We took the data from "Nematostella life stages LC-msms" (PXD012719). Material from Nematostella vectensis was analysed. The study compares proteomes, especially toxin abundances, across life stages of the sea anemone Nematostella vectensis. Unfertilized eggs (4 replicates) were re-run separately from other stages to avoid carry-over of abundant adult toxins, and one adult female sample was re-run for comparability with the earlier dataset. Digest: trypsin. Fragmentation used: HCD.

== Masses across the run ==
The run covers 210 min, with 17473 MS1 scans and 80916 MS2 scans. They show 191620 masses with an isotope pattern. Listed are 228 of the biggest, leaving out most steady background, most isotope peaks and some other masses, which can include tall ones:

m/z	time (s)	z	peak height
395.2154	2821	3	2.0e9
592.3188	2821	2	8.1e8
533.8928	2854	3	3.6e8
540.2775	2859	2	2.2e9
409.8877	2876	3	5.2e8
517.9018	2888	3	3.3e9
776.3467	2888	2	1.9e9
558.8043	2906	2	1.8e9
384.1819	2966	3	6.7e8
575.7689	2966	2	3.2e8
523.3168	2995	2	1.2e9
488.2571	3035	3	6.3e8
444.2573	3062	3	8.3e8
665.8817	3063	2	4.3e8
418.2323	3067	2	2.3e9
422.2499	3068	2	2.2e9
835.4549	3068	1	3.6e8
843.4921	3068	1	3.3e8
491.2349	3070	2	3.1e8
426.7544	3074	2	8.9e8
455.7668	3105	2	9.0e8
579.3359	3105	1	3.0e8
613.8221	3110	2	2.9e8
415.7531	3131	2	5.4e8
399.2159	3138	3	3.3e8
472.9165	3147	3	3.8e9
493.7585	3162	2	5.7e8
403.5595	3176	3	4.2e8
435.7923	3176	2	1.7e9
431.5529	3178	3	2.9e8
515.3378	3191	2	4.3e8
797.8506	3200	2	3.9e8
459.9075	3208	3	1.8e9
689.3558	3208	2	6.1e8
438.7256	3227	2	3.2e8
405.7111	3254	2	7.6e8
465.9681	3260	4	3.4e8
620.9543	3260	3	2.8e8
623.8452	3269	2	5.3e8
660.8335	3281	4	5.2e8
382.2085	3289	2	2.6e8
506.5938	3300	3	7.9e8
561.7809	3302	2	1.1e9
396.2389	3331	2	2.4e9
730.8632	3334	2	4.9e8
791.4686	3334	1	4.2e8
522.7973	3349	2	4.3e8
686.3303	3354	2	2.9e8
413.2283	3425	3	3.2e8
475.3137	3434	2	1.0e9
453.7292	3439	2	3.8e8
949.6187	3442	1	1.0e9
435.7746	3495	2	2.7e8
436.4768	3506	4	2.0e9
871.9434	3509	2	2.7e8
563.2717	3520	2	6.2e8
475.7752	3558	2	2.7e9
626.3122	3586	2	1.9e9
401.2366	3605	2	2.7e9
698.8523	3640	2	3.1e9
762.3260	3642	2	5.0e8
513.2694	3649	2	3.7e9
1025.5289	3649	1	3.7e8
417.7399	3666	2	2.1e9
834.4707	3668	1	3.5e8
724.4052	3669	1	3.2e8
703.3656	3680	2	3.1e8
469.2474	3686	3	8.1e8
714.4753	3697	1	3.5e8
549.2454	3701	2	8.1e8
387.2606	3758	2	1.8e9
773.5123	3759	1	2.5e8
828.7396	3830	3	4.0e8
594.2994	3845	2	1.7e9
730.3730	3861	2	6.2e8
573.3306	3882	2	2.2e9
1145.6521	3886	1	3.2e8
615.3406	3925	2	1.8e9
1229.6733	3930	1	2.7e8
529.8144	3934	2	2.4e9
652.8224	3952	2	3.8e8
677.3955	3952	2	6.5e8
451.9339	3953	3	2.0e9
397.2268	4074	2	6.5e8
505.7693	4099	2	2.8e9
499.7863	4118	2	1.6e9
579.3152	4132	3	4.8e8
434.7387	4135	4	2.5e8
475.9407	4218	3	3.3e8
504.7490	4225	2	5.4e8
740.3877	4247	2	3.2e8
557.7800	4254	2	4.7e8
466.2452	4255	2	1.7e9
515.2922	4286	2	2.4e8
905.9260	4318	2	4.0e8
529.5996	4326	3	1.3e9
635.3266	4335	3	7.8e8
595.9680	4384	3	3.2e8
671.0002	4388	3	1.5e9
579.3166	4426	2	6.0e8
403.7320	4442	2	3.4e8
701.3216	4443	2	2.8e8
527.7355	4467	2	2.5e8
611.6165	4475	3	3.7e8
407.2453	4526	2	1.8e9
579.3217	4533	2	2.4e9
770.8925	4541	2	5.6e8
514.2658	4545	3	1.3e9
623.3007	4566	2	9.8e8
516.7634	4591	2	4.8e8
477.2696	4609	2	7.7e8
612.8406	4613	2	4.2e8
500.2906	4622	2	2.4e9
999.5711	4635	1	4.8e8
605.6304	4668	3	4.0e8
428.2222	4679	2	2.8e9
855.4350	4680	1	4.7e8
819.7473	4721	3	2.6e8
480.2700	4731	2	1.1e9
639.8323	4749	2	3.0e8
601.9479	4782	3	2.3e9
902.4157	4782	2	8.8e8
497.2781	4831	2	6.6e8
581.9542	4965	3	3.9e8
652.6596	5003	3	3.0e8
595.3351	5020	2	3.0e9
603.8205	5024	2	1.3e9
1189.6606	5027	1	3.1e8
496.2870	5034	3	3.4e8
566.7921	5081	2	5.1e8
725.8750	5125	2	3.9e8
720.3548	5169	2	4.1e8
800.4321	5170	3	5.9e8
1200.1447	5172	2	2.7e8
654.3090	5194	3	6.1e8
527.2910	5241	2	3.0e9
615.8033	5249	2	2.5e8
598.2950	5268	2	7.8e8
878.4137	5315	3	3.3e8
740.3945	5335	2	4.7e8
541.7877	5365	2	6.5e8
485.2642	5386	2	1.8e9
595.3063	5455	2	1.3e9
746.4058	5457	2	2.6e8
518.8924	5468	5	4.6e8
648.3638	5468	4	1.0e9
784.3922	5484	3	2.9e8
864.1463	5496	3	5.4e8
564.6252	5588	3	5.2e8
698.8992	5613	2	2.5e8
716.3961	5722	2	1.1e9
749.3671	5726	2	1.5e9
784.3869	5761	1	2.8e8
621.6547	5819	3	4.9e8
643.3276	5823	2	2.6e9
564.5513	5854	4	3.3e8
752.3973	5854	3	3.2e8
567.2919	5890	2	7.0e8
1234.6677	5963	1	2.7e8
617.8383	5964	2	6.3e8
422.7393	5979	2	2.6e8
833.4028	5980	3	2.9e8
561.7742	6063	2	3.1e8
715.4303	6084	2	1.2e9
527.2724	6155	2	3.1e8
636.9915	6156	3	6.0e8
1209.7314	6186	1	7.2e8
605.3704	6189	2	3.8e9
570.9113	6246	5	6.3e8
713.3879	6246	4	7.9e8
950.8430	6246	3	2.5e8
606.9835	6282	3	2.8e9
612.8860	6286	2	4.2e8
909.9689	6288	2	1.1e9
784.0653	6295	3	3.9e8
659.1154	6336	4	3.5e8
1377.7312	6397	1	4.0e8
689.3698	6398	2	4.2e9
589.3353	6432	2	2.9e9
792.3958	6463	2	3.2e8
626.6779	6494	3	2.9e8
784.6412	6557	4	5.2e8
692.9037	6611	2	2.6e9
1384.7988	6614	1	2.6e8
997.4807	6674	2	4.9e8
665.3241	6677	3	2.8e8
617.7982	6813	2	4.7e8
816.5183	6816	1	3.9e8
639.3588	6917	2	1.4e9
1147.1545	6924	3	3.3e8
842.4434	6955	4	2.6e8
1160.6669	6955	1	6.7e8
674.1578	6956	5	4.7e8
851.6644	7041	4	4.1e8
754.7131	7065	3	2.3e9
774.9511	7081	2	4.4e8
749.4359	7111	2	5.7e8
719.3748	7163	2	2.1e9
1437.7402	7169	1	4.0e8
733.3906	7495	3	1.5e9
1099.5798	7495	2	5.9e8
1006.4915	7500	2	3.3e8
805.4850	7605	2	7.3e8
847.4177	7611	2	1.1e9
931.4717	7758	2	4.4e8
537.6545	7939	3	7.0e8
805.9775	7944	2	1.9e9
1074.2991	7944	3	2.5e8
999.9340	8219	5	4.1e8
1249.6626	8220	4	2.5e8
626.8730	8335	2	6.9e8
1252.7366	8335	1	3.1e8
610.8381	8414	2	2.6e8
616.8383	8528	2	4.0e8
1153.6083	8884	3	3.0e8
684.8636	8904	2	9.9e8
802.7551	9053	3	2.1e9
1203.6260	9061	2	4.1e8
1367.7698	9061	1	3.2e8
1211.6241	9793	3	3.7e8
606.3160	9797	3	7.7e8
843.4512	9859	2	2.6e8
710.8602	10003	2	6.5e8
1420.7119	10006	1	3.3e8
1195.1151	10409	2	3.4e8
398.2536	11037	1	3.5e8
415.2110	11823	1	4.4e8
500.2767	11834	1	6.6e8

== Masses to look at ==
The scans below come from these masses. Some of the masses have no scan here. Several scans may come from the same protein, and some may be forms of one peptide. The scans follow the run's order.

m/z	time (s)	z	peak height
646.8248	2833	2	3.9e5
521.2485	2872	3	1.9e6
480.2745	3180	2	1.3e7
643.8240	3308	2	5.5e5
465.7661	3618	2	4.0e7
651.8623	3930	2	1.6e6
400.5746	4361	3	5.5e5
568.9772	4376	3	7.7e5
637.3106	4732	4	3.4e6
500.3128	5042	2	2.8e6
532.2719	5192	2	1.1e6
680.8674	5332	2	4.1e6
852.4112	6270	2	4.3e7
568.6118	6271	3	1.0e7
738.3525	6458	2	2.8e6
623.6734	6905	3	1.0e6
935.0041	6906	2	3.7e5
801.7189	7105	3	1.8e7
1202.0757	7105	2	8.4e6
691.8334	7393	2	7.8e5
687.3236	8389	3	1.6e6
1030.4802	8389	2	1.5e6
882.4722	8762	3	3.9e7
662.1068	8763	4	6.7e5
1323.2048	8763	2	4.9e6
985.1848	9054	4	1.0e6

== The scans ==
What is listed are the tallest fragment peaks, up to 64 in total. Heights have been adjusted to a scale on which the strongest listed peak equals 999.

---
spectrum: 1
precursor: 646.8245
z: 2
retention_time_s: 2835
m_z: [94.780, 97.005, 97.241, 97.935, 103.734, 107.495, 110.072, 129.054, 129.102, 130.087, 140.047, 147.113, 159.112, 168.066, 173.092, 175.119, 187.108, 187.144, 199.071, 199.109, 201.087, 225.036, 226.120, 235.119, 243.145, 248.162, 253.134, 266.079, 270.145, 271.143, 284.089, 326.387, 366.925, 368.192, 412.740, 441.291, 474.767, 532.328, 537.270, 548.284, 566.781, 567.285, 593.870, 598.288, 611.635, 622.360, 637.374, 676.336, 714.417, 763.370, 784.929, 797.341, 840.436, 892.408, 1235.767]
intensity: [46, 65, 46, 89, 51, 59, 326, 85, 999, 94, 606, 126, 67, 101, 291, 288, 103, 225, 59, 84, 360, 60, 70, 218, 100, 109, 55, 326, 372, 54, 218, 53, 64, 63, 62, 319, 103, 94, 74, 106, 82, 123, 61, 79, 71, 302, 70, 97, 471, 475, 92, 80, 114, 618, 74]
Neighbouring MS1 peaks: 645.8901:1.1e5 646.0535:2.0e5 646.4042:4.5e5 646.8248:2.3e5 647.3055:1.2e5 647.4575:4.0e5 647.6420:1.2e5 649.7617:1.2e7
Fragment ions: 175.119 (y1), 548.284 (y5), 676.336 (y6), 763.370 (y7), 892.408 (y8), 187.108 (b2), 270.145 (b3-H2O), 159.112 (a2)
Rank 1: VSTIESQTQGSR
Chance of being right: 0.95
Source protein: Coiled-coil domain-containing protein 22 homolog (v1g180167, A7RNG8)

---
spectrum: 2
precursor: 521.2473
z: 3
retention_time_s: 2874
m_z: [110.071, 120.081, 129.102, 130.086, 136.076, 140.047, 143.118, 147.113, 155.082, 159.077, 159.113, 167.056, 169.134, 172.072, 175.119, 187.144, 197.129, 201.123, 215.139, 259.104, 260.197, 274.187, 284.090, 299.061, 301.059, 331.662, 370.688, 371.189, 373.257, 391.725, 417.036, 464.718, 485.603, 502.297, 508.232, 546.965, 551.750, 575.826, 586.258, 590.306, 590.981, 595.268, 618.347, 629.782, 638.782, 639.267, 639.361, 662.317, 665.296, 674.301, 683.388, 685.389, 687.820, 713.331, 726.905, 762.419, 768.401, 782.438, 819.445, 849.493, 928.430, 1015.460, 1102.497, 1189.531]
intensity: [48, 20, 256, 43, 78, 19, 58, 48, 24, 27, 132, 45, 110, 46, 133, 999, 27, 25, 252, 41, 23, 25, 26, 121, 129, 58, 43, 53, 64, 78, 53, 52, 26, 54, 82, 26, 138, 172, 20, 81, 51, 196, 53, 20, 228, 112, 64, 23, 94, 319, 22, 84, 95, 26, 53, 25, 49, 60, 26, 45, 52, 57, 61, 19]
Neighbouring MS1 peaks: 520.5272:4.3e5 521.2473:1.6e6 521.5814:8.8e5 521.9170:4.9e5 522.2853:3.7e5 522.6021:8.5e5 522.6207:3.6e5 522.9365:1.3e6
Fragment ions: 175.119 (y1), 274.187 (y2), 373.257 (y3), 502.297 (y4), 639.361 (y5), 768.401 (y6), 928.430 (y7), 464.718 (y7(2+)), 1015.460 (y8), 508.232 (y8(2+)), 1102.497 (y9), 551.750 (y9(2+)), 1189.531 (y10), 595.268 (y10(2+)), 638.782 (y11(2+)), 674.301 (y12(2+)), 215.139 (b2), 586.258 (y10-H2O(2+)), 629.782 (y11-H2O(2+)), 665.296 (y12-H2O(2+)), 197.129 (b2-H2O), 187.144 (a2), 159.077 (int AS), 110.071 (imm. H)
Rank 1: TLASSSSC[Carbamidomethyl]EHEVVR
Chance of being right: 0.99
Source protein: Glutamine amidotransferase domain-containing protein (NEMVEDRAFT_v1g98072, A7RYV2)

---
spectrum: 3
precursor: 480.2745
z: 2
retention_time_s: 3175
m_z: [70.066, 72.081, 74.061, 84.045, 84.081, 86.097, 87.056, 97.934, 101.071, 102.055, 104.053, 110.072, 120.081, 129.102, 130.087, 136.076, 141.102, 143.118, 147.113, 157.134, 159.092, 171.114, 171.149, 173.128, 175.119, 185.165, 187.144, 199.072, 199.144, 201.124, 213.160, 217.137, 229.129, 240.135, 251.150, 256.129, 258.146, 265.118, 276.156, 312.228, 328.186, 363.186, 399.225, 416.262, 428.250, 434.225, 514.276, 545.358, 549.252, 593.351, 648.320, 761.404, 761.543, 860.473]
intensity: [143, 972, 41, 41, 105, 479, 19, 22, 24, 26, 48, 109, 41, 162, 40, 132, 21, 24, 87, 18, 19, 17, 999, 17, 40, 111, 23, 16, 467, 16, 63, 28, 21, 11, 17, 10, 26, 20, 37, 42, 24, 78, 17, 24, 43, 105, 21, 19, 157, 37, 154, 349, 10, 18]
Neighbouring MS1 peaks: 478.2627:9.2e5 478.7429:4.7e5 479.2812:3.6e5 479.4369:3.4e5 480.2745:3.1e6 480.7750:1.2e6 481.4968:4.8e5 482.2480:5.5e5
Fragment ions: 147.113 (y1), 761.404 (y6), 860.473 (y7), 199.144 (b2), 328.186 (b3), 129.102 (y1-H2O), 130.087 (y1-NH3), 171.149 (a2), 72.081 (imm. V), 84.045 (imm. E-H2O), 84.081 (imm. K-NH3), 86.097 (imm. L/I), 102.055 (imm. E)
Rank 1: VVEEDKLK
Chance of being right: 0.30
Close rivals: other [0.70]
Source protein: PRELI/MSF1 domain-containing protein (NEMVEDRAFT_v1g54560, A7SFC7), if the peptide is right

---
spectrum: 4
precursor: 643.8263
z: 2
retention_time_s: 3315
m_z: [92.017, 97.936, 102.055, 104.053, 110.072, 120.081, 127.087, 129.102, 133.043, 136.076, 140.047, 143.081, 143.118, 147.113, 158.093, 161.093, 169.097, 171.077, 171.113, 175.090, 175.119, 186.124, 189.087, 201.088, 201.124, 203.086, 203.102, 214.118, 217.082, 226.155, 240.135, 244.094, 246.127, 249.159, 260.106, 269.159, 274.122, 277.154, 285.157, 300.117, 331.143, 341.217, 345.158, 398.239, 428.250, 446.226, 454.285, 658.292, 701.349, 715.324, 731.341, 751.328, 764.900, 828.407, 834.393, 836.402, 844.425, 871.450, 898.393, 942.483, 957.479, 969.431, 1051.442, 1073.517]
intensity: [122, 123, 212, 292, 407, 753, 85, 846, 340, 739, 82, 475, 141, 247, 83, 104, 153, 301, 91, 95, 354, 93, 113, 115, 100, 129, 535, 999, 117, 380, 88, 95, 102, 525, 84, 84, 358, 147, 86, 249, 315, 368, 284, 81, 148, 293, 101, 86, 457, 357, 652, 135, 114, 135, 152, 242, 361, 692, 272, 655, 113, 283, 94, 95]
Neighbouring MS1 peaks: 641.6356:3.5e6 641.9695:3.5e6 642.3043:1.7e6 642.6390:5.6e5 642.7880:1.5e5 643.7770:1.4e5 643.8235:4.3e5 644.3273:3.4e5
Fragment ions: 147.113 (y1), 341.217 (y3), 398.239 (y4), 701.349 (y7), 871.450 (y9), 942.483 (y10), 143.081 (b2), 214.118 (b3), 345.158 (b4), 129.102 (y1-H2O), 226.155 (y2-H2O), 186.124 (a3), 260.106 (int MAG), 274.122 (int AAM), 331.143 (int AMAG), 102.055 (imm. E), 104.053 (imm. M)
Rank 1: AAAMAGLSESGPPK
Chance of being right: 0.99
Source protein: Coiled-coil domain-containing protein 22 homolog (v1g180167, A7RNG8)

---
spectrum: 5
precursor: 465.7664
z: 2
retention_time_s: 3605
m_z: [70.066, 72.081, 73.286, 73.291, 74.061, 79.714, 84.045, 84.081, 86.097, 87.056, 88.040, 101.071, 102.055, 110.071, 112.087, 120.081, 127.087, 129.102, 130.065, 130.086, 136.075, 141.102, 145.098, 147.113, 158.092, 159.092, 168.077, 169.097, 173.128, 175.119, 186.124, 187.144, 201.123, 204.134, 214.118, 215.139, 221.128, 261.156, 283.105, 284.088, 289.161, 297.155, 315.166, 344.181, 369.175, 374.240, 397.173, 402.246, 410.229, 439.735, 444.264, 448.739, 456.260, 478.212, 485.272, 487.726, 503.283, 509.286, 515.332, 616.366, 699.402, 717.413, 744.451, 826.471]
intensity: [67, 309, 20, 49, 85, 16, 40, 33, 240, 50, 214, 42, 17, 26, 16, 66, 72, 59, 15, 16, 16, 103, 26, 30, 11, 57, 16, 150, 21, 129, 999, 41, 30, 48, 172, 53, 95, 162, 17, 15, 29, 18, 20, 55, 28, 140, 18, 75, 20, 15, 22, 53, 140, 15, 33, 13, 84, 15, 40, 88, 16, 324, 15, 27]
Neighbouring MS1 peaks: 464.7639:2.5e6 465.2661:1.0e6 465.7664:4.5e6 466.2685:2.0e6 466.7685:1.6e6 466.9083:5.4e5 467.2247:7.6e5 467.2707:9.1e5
Fragment ions: 147.113 (y1), 204.134 (y2), 261.156 (y3), 374.240 (y4), 503.283 (y5), 616.366 (y6), 717.413 (y7), 214.118 (b2), 315.166 (b3), 129.102 (y1-H2O), 130.086 (y1-NH3), 485.272 (y5-H2O), 699.402 (y7-H2O), 297.155 (b3-H2O), 87.056 (a1), 186.124 (a2), 173.128 (int VT-CO), 187.144 (int TL-CO), 201.123 (int VT), 215.139 (int TL), 344.181 (int TLE), 72.081 (imm. V), 74.061 (imm. T), 84.045 (imm. E-H2O), 84.081 (imm. K-NH3), 86.097 (imm. L/I), 102.055 (imm. E)
Rank 1: NVTLELGGK
Chance of being right: 0.99
Source protein: Aldehyde dehydrogenase domain-containing protein (NEMVEDRAFT_v1g179476, A7RLS5)

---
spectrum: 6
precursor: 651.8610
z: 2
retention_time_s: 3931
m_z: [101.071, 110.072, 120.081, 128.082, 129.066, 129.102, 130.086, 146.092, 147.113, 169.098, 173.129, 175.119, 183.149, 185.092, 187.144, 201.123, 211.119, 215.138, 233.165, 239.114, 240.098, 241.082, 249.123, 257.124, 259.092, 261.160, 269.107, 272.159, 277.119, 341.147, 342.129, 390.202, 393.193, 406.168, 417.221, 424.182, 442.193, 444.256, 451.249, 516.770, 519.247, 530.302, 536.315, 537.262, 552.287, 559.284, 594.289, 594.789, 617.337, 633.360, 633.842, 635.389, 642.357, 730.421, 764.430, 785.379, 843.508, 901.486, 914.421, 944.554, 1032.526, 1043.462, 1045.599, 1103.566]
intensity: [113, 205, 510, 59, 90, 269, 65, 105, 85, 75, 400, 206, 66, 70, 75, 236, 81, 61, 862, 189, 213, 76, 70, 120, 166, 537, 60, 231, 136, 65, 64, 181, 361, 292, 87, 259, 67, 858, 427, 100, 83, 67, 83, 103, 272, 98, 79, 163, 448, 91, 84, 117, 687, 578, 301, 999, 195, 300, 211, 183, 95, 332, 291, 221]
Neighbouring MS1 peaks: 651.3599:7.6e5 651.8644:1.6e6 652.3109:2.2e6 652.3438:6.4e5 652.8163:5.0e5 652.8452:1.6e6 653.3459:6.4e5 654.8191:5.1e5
Fragment ions: 175.119 (y1), 417.221 (y3), 530.302 (y4), 617.337 (y5), 730.421 (y6), 843.508 (y7), 944.554 (y8), 1045.599 (y9), 257.124 (b2), 239.114 (b2-H2O), 240.098 (b2-NH3), 341.147 (b3-NH3), 442.193 (b4-NH3), 101.071 (a1), 642.357 (p-H2O(2+))
Rank 1: QQTTIISLNQR isolated at M+1
Chance of being right: 0.99
Source protein: Golgi integral membrane protein 4 (NEMVEDRAFT_v1g243097, A7S603)

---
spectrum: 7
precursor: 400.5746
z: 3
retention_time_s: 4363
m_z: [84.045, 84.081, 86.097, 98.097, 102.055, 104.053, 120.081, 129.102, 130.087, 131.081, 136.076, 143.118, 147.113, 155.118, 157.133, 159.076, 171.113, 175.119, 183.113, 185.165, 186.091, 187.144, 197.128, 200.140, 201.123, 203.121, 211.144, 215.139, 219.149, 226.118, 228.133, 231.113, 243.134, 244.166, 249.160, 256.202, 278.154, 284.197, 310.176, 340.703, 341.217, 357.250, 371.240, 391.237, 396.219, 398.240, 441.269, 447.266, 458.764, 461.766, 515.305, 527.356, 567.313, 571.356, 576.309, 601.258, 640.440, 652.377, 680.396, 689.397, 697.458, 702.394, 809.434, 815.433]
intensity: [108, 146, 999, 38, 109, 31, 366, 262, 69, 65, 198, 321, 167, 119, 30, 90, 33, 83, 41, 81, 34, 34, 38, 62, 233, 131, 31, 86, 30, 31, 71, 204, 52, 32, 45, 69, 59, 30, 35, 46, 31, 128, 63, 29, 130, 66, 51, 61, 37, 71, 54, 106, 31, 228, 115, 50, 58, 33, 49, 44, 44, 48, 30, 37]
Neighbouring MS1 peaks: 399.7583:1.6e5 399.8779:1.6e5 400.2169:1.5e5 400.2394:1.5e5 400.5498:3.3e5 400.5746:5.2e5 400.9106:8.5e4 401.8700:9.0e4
Fragment ions: 147.113 (y1), 447.266 (y4), 576.309 (y5), 689.397 (y6), 458.764 (y8(2+)), 515.305 (y9(2+)), 171.113 (b1), 284.197 (b2), 398.240 (b3), 129.102 (y1-H2O), 130.087 (y1-NH3), 143.118 (a1), 256.202 (a2), 341.217 (int LNL), 84.045 (imm. E-H2O), 84.081 (imm. K-NH3), 86.097 (imm. L/I), 102.055 (imm. E)
Rank 1: [Carbamidomethyl]-ILNLIESGRK
Chance of being right: 0.75
Close rivals: other [0.25]
Source protein: Aldehyde dehydrogenase domain-containing protein (NEMVEDRAFT_v1g179476, A7RLS5), if the peptide is right

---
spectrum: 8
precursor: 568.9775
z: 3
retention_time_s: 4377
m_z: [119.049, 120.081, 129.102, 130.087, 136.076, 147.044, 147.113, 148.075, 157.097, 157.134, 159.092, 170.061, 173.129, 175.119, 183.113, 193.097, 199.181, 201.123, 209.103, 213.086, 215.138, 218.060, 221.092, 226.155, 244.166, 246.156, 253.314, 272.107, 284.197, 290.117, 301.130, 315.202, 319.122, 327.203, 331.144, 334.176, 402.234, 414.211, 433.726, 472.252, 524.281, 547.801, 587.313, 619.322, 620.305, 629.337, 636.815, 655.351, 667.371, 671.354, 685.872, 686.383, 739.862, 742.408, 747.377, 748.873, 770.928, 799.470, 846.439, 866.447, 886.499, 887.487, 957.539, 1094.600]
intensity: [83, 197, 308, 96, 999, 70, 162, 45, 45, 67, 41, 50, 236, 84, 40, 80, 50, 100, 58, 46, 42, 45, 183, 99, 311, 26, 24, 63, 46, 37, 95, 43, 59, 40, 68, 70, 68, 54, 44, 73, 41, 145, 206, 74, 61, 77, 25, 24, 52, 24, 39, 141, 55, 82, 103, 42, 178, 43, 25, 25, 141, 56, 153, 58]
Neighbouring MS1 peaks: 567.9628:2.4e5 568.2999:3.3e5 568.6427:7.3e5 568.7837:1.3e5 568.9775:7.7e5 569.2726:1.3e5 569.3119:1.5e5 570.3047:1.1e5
Fragment ions: 147.113 (y1), 244.166 (y2), 315.202 (y3), 402.234 (y4), 587.313 (y6), 686.383 (y7), 799.470 (y8), 886.499 (y9), 957.539 (y10), 1094.600 (y11), 547.801 (y11(2+)), 629.337 (y12(2+)), 685.872 (y13(2+)), 770.928 (y15(2+)), 221.092 (b2), 334.176 (b3), 747.377 (b6), 129.102 (y1-H2O), 130.087 (y1-NH3), 226.155 (y2-H2O), 193.097 (a2), 157.097 (int VG), 173.129 (int SL-CO), 183.113 (int SL-H2O), 201.123 (int SL), 209.103 (int HA), 284.197 (int GLI), 301.130 (int YH), 414.211 (int IYH), 136.076 (imm. Y)
Rank 1: YGLIYHASLVGQSAPK isolated at M+1
Chance of being right: 0.99
Source protein: Nucleolar protein 58 (NEMVEDRAFT_v1g238448, A7RI45)

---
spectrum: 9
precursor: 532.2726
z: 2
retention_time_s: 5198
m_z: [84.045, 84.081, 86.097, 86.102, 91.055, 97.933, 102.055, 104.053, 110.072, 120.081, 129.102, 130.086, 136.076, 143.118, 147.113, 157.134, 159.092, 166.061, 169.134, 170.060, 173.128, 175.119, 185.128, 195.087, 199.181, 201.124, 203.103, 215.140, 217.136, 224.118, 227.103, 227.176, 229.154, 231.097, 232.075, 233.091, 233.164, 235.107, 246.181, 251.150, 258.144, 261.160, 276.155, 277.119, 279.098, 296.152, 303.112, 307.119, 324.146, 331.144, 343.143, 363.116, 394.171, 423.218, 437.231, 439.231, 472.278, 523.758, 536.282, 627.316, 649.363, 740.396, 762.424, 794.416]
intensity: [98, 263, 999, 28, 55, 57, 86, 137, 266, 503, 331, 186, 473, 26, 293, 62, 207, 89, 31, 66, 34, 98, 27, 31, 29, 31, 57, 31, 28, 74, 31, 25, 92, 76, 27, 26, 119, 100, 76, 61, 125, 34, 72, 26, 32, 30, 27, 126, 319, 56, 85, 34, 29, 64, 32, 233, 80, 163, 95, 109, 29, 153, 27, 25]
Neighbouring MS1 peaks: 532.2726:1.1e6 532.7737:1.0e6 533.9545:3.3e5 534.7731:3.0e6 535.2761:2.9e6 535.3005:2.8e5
Fragment ions: 147.113 (y1), 276.155 (y2), 423.218 (y3), 627.316 (y5), 740.396 (y6), 439.231 (y7(2+)), 324.146 (b2), 437.231 (b3), 129.102 (y1-H2O), 130.086 (y1-NH3), 258.144 (y2-H2O), 296.152 (a2), 523.758 (p-NH3(2+)), 251.150 (int HL), 277.119 (int FE), 84.045 (imm. E-H2O), 84.081 (imm. K-NH3), 86.097 (imm. L/I), 102.055 (imm. E), 110.072 (imm. H), 120.081 (imm. F), 159.092 (imm. W)
Rank 1: WHLGFFEK
Chance of being right: 0.99
Source protein: Sulfatase N-terminal domain-containing protein (NEMVEDRAFT_v1g126527, A7SPY2)

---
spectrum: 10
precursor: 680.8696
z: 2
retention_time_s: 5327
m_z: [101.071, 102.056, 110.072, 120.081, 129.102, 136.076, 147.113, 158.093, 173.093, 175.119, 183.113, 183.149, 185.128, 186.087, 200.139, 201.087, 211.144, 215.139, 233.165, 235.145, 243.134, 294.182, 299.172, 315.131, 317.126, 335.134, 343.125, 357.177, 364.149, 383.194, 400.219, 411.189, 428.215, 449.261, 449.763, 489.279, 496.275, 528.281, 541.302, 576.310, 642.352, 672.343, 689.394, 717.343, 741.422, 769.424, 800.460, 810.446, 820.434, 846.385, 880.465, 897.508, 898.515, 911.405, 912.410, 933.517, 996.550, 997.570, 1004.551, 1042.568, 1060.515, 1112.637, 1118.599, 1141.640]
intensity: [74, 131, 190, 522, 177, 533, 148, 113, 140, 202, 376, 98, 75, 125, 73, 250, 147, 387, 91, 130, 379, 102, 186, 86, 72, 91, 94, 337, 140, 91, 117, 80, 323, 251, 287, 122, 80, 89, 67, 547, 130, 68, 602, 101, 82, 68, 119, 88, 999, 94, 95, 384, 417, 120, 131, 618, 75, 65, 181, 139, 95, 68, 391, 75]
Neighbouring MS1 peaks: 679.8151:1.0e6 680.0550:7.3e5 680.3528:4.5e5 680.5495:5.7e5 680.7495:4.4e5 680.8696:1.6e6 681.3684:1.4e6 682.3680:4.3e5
Fragment ions: 175.119 (y1), 489.279 (y4), 576.310 (y5), 689.394 (y6), 820.434 (y7), 933.517 (y8), 1004.551 (y9), 1118.599 (y10), 243.134 (b2), 357.177 (b3), 428.215 (b4), 541.302 (b5), 672.343 (b6), 158.093 (y1-NH3), 411.189 (b4-NH3), 215.139 (a2), 400.219 (a4), 185.128 (int AL), 186.087 (int NA), 299.172 (int NAL), 315.131 (int ENA), 102.056 (imm. E)
Rank 1: LENALMLSNSLR
Chance of being right: 0.99
Source protein: Aldehyde dehydrogenase domain-containing protein (NEMVEDRAFT_v1g179476, A7RLS5)

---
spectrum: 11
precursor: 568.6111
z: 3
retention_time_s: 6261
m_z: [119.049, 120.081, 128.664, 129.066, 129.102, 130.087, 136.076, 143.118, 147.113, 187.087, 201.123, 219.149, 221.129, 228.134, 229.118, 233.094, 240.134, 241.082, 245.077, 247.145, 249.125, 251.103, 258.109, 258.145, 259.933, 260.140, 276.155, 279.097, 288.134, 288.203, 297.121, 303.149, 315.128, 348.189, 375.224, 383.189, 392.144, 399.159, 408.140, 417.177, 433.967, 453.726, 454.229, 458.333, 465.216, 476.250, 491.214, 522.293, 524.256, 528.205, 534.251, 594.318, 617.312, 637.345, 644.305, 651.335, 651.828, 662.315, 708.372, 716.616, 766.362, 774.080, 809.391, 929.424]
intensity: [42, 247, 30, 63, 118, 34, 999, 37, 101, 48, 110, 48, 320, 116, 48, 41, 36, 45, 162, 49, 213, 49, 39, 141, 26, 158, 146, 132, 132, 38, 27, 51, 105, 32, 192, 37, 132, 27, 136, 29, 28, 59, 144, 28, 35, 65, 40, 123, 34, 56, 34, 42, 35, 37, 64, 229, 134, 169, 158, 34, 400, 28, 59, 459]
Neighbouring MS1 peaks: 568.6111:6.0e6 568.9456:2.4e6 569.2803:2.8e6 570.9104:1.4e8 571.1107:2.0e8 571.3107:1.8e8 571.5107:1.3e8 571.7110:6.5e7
Fragment ions: 147.113 (y1), 276.155 (y2), 375.224 (y3), 522.293 (y4), 651.335 (y5), 766.362 (y6), 929.424 (y7), 465.216 (y7(2+)), 249.125 (b2), 348.189 (b3), 476.250 (b4), 662.315 (b6), 129.102 (y1-H2O), 130.087 (y1-NH3), 258.145 (y2-H2O), 644.305 (b6-H2O), 221.129 (a2), 201.123 (int VE-CO), 219.149 (int FV-CO), 228.134 (int VQ), 229.118 (int VE), 245.077 (int DE), 247.145 (int FV), 251.103 (int YD-CO), 258.109 (int QE), 279.097 (int YD), 297.121 (int QEG-H2O), 315.128 (int QEG), 392.144 (int DEF), 408.140 (int YDE), 491.214 (int DEFV), 120.081 (imm. F), 136.076 (imm. Y)
Rank 1: TFVQEGIYDEFVEK
Chance of being right: 0.99
Source protein: Aldehyde dehydrogenase domain-containing protein (NEMVEDRAFT_v1g179476, A7RLS5)

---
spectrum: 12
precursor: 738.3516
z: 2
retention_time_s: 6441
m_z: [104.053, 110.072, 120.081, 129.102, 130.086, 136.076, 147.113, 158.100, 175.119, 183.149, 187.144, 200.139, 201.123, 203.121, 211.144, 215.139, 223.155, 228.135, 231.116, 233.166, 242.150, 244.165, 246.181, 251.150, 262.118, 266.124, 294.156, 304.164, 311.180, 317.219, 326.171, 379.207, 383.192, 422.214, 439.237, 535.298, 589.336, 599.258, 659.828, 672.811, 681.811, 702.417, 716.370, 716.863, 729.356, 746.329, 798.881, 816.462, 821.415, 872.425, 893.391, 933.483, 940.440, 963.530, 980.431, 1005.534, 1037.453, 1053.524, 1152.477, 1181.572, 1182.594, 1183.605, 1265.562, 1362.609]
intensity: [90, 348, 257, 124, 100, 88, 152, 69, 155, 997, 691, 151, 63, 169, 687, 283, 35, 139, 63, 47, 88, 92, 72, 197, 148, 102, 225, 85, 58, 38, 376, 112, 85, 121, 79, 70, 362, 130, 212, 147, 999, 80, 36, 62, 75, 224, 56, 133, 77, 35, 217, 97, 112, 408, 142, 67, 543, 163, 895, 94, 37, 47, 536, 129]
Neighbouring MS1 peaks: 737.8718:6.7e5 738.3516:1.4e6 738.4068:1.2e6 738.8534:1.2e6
Fragment ions: 175.119 (y1), 599.258 (y4), 746.329 (y5), 893.391 (y6), 980.431 (y7), 1037.453 (y8), 1152.477 (y9), 1265.562 (y10), 1362.609 (y11), 681.811 (y11(2+)), 211.144 (b2), 672.811 (y11-H2O(2+)), 183.149 (a2), 326.171 (int PLD), 383.192 (int PLDG), 120.081 (imm. F), 136.076 (imm. Y)
Rank 1: IPLDGSFFC[Carbamidomethyl]YTR
Chance of being right: 0.99
Source protein: Aldehyde dehydrogenase domain-containing protein (NEMVEDRAFT_v1g179476, A7RLS5)

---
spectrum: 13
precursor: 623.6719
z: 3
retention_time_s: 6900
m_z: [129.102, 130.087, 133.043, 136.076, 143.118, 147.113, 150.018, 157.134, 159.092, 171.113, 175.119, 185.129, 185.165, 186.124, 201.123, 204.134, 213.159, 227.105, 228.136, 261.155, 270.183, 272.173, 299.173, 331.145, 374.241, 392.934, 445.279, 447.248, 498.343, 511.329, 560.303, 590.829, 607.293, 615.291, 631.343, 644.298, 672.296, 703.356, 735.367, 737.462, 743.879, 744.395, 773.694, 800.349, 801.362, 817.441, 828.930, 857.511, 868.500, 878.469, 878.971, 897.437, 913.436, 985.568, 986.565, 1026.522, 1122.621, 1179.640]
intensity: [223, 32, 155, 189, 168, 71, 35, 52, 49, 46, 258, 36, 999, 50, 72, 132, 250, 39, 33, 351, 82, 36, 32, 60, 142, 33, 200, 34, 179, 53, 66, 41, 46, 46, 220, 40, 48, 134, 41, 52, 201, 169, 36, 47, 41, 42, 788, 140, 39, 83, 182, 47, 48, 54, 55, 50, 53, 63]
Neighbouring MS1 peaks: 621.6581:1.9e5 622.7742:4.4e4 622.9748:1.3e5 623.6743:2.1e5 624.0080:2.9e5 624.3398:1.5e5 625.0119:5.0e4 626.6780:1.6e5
Fragment ions: 147.113 (y1), 204.134 (y2), 261.155 (y3), 374.241 (y4), 445.279 (y5), 560.303 (y6), 631.343 (y7), 857.511 (y9), 985.568 (y10), 1122.621 (y11), 1179.640 (y12), 743.879 (y14(2+)), 828.930 (y16(2+)), 878.469 (y17(2+)), 213.159 (b2), 270.183 (b3), 129.102 (y1-H2O), 130.087 (y1-NH3), 186.124 (y2-H2O), 735.367 (y14-NH3(2+)), 185.165 (a2), 143.118 (int GI-CO), 157.134 (int IA-CO), 171.113 (int GI), 185.129 (int IA), 228.136 (int LGG), 299.173 (int ALGG), 331.145 (int GIC[Carbamidomethyl]), 133.043 (imm. C(cam)), 986.565 (y10 13C)
Rank 1: IVGIC[Carbamidomethyl]FGHQLIADALGGK
Chance of being right: 0.99
Source protein: Glutamine amidotransferase domain-containing protein (NEMVEDRAFT_v1g98072, A7RYV2)

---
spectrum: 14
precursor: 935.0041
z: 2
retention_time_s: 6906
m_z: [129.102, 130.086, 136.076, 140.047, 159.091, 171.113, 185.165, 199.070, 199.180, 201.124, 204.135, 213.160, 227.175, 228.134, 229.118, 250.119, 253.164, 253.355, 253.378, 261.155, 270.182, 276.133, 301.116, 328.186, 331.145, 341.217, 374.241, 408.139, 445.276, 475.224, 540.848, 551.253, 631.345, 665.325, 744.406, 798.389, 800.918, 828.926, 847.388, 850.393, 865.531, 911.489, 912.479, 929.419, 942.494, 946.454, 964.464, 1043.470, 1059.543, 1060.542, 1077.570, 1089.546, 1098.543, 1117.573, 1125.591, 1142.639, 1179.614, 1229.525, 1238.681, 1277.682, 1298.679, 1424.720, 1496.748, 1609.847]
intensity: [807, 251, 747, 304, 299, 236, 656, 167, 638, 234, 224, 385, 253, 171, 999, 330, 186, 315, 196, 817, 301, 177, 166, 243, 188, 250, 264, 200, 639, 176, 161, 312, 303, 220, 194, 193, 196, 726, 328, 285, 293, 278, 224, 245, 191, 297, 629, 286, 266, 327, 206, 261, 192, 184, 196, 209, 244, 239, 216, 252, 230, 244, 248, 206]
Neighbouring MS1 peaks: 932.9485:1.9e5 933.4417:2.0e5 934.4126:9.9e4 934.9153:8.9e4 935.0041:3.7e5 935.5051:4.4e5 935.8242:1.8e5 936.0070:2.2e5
Same neutral mass as scan 13, in a different charge state and at about the same time. Shared peaks include scan 13's b2, b3, y2, y3, y4, y5, y7 and y16(2+).
Fragment ions: 204.135 (y2), 261.155 (y3), 374.241 (y4), 445.276 (y5), 631.345 (y7), 828.926 (y16(2+)), 213.160 (b2), 270.182 (b3), 1125.591 (b10), 1238.681 (b11), 1424.720 (b13), 129.102 (y1-H2O), 130.086 (y1-NH3), 185.165 (a2), 228.134 (int LGG), 331.145 (int GIC[Carbamidomethyl])
Rank 1: IVGIC[Carbamidomethyl]FGHQLIADALGGK
Chance of being right: 0.90
Source protein: Glutamine amidotransferase domain-containing protein (NEMVEDRAFT_v1g98072, A7RYV2)

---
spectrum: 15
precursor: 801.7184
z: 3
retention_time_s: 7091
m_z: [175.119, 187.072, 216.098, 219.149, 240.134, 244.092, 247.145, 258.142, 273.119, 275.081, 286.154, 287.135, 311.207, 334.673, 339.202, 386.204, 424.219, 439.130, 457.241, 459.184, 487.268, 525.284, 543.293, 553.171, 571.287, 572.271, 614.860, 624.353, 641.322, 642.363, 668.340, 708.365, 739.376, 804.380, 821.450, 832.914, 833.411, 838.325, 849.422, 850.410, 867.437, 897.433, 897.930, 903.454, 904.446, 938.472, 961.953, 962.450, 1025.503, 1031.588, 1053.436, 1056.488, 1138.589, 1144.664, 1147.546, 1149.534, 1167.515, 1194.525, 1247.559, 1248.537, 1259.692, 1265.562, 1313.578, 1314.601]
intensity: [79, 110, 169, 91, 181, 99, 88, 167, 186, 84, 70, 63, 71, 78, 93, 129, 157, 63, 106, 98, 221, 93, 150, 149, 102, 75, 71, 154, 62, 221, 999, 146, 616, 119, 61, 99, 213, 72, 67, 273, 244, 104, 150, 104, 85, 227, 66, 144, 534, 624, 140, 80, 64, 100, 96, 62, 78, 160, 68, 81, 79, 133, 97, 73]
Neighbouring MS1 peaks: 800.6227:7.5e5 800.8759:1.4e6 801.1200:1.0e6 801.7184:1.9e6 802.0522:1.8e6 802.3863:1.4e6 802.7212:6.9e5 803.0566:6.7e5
Fragment ions: 424.219 (y4), 571.287 (y5), 668.340 (y6), 334.673 (y6(2+)), 739.376 (y7), 867.437 (y8), 938.472 (y9), 1025.503 (y10), 1138.589 (y11), 258.142 (b3), 543.293 (b5), 642.363 (b6), 1194.525 (b10), 1265.562 (b11), 850.410 (y8-NH3), 240.134 (b3-H2O), 339.202 (b4-H2O), 525.284 (b5-H2O), 624.353 (b6-H2O), 1247.559 (b11-H2O), 1248.537 (b11-NH3), 187.072 (int DA), 275.081 (int NC[Carbamidomethyl]), 286.154 (int VW), 287.135 (int SAQ), 439.130 (int C[Carbamidomethyl]YD), 553.171 (int NC[Carbamidomethyl]YD)
Rank 1: VGTVWVNC[Carbamidomethyl]YDALSAQAPFGGYK
Chance of being right: 0.99
Source protein: Aldehyde dehydrogenase domain-containing protein (NEMVEDRAFT_v1g179476, A7RLS5)

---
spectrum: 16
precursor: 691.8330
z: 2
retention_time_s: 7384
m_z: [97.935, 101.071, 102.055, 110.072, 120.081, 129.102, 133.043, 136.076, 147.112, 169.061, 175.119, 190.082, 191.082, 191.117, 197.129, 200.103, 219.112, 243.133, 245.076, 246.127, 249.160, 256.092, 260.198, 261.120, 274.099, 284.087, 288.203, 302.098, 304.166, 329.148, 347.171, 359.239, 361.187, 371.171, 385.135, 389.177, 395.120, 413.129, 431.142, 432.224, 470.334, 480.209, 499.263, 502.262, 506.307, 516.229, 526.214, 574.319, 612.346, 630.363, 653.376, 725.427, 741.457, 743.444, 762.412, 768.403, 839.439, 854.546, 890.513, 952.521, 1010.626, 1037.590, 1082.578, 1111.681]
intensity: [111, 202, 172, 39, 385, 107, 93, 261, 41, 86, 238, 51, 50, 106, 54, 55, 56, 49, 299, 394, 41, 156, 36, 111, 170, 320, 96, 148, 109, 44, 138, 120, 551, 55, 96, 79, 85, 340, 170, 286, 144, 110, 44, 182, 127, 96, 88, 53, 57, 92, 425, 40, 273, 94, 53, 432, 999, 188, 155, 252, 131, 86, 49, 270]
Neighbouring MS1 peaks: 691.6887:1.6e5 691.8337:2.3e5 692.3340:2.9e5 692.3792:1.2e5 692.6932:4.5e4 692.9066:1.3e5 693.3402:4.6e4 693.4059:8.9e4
Fragment ions: 175.119 (y1), 288.203 (y2), 359.239 (y3), 506.307 (y4), 653.376 (y5), 768.403 (y6), 839.439 (y7), 952.521 (y8), 302.098 (b3), 431.142 (b4), 169.061 (b2-H2O), 284.087 (b3-H2O), 413.129 (b4-H2O), 526.214 (b5-H2O), 102.055 (a1), 243.133 (int EI), 245.076 (int DE), 120.081 (imm. F)
Rank 1: EGDEIADFFAIR
Chance of being right: 0.99
Source protein: Glutamine amidotransferase domain-containing protein (NEMVEDRAFT_v1g98072, A7RYV2)
Probable co-eluting peptide: FAQFFIC[Carbamidomethyl]PLLK [z=2] - 147.112 (y1), 219.112 (b2), 260.198 (y2), 347.171 (b3), 470.334 (y4), 630.363 (y5), 743.444 (y6), 890.513 (y7), 1037.590 (y8)

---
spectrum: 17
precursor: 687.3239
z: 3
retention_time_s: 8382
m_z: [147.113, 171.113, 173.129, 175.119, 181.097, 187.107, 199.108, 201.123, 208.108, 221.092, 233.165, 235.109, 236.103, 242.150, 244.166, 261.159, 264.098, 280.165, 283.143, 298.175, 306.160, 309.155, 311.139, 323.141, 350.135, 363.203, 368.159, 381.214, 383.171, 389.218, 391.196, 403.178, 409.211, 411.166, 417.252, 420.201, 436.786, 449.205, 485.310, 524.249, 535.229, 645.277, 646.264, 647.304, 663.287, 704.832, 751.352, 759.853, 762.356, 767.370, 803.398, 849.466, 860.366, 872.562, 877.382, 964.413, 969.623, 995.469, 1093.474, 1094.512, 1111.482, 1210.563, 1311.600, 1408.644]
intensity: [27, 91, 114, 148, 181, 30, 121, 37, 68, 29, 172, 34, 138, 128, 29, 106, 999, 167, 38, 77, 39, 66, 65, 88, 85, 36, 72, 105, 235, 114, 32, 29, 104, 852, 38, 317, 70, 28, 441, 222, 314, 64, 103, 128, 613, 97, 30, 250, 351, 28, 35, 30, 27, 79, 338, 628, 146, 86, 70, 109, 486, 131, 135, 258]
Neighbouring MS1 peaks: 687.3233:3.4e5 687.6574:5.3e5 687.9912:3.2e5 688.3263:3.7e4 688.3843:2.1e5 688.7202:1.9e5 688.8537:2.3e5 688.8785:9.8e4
Fragment ions: 175.119 (y1), 306.160 (y2), 420.201 (y3), 535.229 (y4), 663.287 (y5), 762.356 (y6), 877.382 (y7), 964.413 (y8), 1111.482 (y9), 1311.600 (y11), 1408.644 (y12), 704.832 (y12(2+)), 264.098 (b2), 411.166 (b3), 524.249 (b4), 403.178 (y3-NH3), 645.277 (y5-H2O), 646.264 (y5-NH3), 323.141 (y5-H2O(2+)), 1093.474 (y9-H2O), 647.304 (y11-H2O(2+)), 759.853 (y13-H2O(2+)), 236.103 (a2), 383.171 (a3), 171.113 (int PT-CO), 173.129 (int TV-CO), 181.097 (int PT-H2O), 199.108 (int PT), 201.123 (int TV), 233.165 (int FI-CO), 235.109 (int FS), 242.150 (int IQ), 261.159 (int FI), 280.165 (int PTV-H2O), 283.143 (int YF-CO), 298.175 (int PTV), 311.139 (int YF), 350.135 (int FSD), 389.218 (int FIQ), 449.205 (int VFSD)
Rank 1: [Carbamyl]-GYFIQPTVFSDVQDNMR
Chance of being right: 0.90
Source protein: Aldehyde dehydrogenase domain-containing protein (NEMVEDRAFT_v1g179476, A7RLS5)

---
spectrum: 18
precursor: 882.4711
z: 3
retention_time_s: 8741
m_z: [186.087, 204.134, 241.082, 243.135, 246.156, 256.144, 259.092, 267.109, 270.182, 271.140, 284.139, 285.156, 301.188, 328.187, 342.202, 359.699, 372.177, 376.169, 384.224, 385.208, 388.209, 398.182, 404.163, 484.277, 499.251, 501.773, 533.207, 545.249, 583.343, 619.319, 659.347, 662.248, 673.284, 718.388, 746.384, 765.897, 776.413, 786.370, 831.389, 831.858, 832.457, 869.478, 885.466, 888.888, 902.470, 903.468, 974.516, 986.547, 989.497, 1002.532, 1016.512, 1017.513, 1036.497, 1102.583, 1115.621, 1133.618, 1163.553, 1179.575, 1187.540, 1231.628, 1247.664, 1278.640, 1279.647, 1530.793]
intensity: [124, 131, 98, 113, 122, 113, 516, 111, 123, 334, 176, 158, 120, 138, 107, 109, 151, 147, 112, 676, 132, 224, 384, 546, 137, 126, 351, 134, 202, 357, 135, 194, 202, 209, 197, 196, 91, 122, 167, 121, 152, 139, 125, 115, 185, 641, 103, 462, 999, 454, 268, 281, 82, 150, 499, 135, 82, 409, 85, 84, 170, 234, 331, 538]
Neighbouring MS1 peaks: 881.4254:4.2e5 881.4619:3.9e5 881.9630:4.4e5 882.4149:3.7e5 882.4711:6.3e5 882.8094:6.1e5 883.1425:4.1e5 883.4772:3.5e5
Fragment ions: 776.413 (y6), 986.547 (y8), 1133.618 (y9), 1247.664 (y10), 1530.793 (y12), 765.897 (y12(2+)), 267.109 (b2), 619.319 (b6), 718.388 (b7), 359.699 (b7(2+)), 388.209 (b8(2+)), 903.468 (b9), 1002.532 (b10), 501.773 (b10(2+)), 1115.621 (b11), 885.466 (b9-H2O), 285.156 (int VGQ), 384.224 (int VVGQ), 398.182 (int PWN), 545.249 (int PWNF)
Rank 1: HEPVGVVGQVIPWNFPLLMQAWK
Chance of being right: 0.99
Source protein: Aldehyde dehydrogenase domain-containing protein (NEMVEDRAFT_v1g179476, A7RLS5)

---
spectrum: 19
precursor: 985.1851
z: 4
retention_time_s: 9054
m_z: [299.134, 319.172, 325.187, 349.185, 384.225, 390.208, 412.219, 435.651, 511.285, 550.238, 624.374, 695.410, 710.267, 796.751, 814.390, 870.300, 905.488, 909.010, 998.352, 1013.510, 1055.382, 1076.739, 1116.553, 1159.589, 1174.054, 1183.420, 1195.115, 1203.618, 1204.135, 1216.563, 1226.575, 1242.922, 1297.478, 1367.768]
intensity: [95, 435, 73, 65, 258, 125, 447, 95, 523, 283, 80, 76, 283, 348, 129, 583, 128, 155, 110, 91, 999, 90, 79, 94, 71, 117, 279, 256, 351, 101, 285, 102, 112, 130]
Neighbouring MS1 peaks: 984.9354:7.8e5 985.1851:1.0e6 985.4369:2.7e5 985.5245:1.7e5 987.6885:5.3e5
Fragment ions: 319.172 (y3), 390.208 (y4), 550.238 (y5), 710.267 (y6), 870.300 (y7), 435.651 (y7(2+)), 998.352 (y8), 1055.382 (y9), 1183.420 (y10), 1297.478 (y11), 299.134 (b3), 412.219 (b4), 511.285 (b5), 624.374 (b6), 695.410 (b7), 1226.575 (b12), 384.225 (a4), 325.187 (int PNI)
Rank 1: SPNIVLADSDVDFAVDMSHFALFFNQGQC[Carbamidomethyl]C[Carbamidomethyl]C[Carbamidomethyl]AGSR isolated at M+2
Chance of being right: 0.85
Close rivals: SPNIVLADSDVDFAVDMSHFALFFN[Deamidated]QGQC[Carbamidomethyl]C[Carbamidomethyl]C[Carbamidomethyl]AGSR isolated at M+1 [0.05]
Source protein: Aldehyde dehydrogenase domain-containing protein (NEMVEDRAFT_v1g179476, A7RLS5)

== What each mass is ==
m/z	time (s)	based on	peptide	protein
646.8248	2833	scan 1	VSTIESQTQGSR	v1g180167
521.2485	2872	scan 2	TLASSSSC[Carbamidomethyl]EHEVVR	Glutamine amidotransferase domain-containing protein (A7RYV2)
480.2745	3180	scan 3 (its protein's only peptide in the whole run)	VVEEDKLK (only a guess)	PRELI/MSF1 domain-containing protein (A7SFC7), if the peptide is right (rests on one peptide)
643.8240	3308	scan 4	AAAMAGLSESGPPK	v1g180167
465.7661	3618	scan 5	NVTLELGGK	Aldehyde dehydrogenase domain-containing protein (A7RLS5)
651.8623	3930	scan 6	QQTTIISLNQR isolated at M+1	Golgi integral membrane protein 4 (A7S603)
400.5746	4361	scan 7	[Carbamidomethyl]-ILNLIESGRK (uncertain)	Aldehyde dehydrogenase domain-containing protein (A7RLS5), if the peptide is right
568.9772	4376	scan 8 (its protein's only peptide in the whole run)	YGLIYHASLVGQSAPK isolated at M+1	Nucleolar protein 58 (A7RI45) (rests on one peptide)
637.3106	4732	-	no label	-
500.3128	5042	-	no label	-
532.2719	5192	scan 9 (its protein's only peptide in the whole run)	WHLGFFEK	Sulfatase N-terminal domain-containing protein (A7SPY2) (rests on one peptide)
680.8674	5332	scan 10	LENALMLSNSLR	Aldehyde dehydrogenase domain-containing protein (A7RLS5)
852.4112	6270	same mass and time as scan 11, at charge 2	TFVQEGIYDEFVEK	Aldehyde dehydrogenase domain-containing protein (A7RLS5)
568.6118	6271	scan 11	TFVQEGIYDEFVEK	Aldehyde dehydrogenase domain-containing protein (A7RLS5)
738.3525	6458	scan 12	IPLDGSFFC[Carbamidomethyl]YTR	Aldehyde dehydrogenase domain-containing protein (A7RLS5)
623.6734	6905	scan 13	IVGIC[Carbamidomethyl]FGHQLIADALGGK	Glutamine amidotransferase domain-containing protein (A7RYV2)
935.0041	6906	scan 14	IVGIC[Carbamidomethyl]FGHQLIADALGGK	Glutamine amidotransferase domain-containing protein (A7RYV2)
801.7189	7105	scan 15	VGTVWVNC[Carbamidomethyl]YDALSAQAPFGGYK	Aldehyde dehydrogenase domain-containing protein (A7RLS5)
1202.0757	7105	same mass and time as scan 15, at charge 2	VGTVWVNC[Carbamidomethyl]YDALSAQAPFGGYK	Aldehyde dehydrogenase domain-containing protein (A7RLS5)
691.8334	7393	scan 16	EGDEIADFFAIR	Glutamine amidotransferase domain-containing protein (A7RYV2)
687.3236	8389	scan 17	[Carbamyl]-GYFIQPTVFSDVQDNMR	Aldehyde dehydrogenase domain-containing protein (A7RLS5)
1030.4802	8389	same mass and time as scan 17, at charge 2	[Carbamyl]-GYFIQPTVFSDVQDNMR	Aldehyde dehydrogenase domain-containing protein (A7RLS5)
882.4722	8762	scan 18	HEPVGVVGQVIPWNFPLLMQAWK	Aldehyde dehydrogenase domain-containing protein (A7RLS5)
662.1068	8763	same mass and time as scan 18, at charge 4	HEPVGVVGQVIPWNFPLLMQAWK	Aldehyde dehydrogenase domain-containing protein (A7RLS5)
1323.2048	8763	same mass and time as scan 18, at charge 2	HEPVGVVGQVIPWNFPLLMQAWK	Aldehyde dehydrogenase domain-containing protein (A7RLS5)
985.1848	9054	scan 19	SPNIVLADSDVDFAVDMSHFALFFNQGQC[Carbamidomethyl]C[Carbamidomethyl]C[Carbamidomethyl]AGSR isolated at M+2	Aldehyde dehydrogenase domain-containing protein (A7RLS5)

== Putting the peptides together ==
- Scans 1 and 4: 2 peptides of Coiled-coil domain-containing protein 22 homolog (v1g180167, A7RNG8). These scans cover residues 293-304 and 320-333 of its 644 residues.
- Scans 2, 13, 14 and 16: 3 peptides of Glutamine amidotransferase domain-containing protein (NEMVEDRAFT_v1g98072, A7RYV2). These scans cover residues 9-20, 70-87 and 141-154 of its 167 residues.
- Scans 5, 10, 11, 12, 15, 17, 18 and 19: 8 peptides of Aldehyde dehydrogenase domain-containing protein (NEMVEDRAFT_v1g179476, A7RLS5). These scans cover residues 167-201, 287-344, 401-417 and 459-492 of its 523 residues. Scan 7 may belong here too.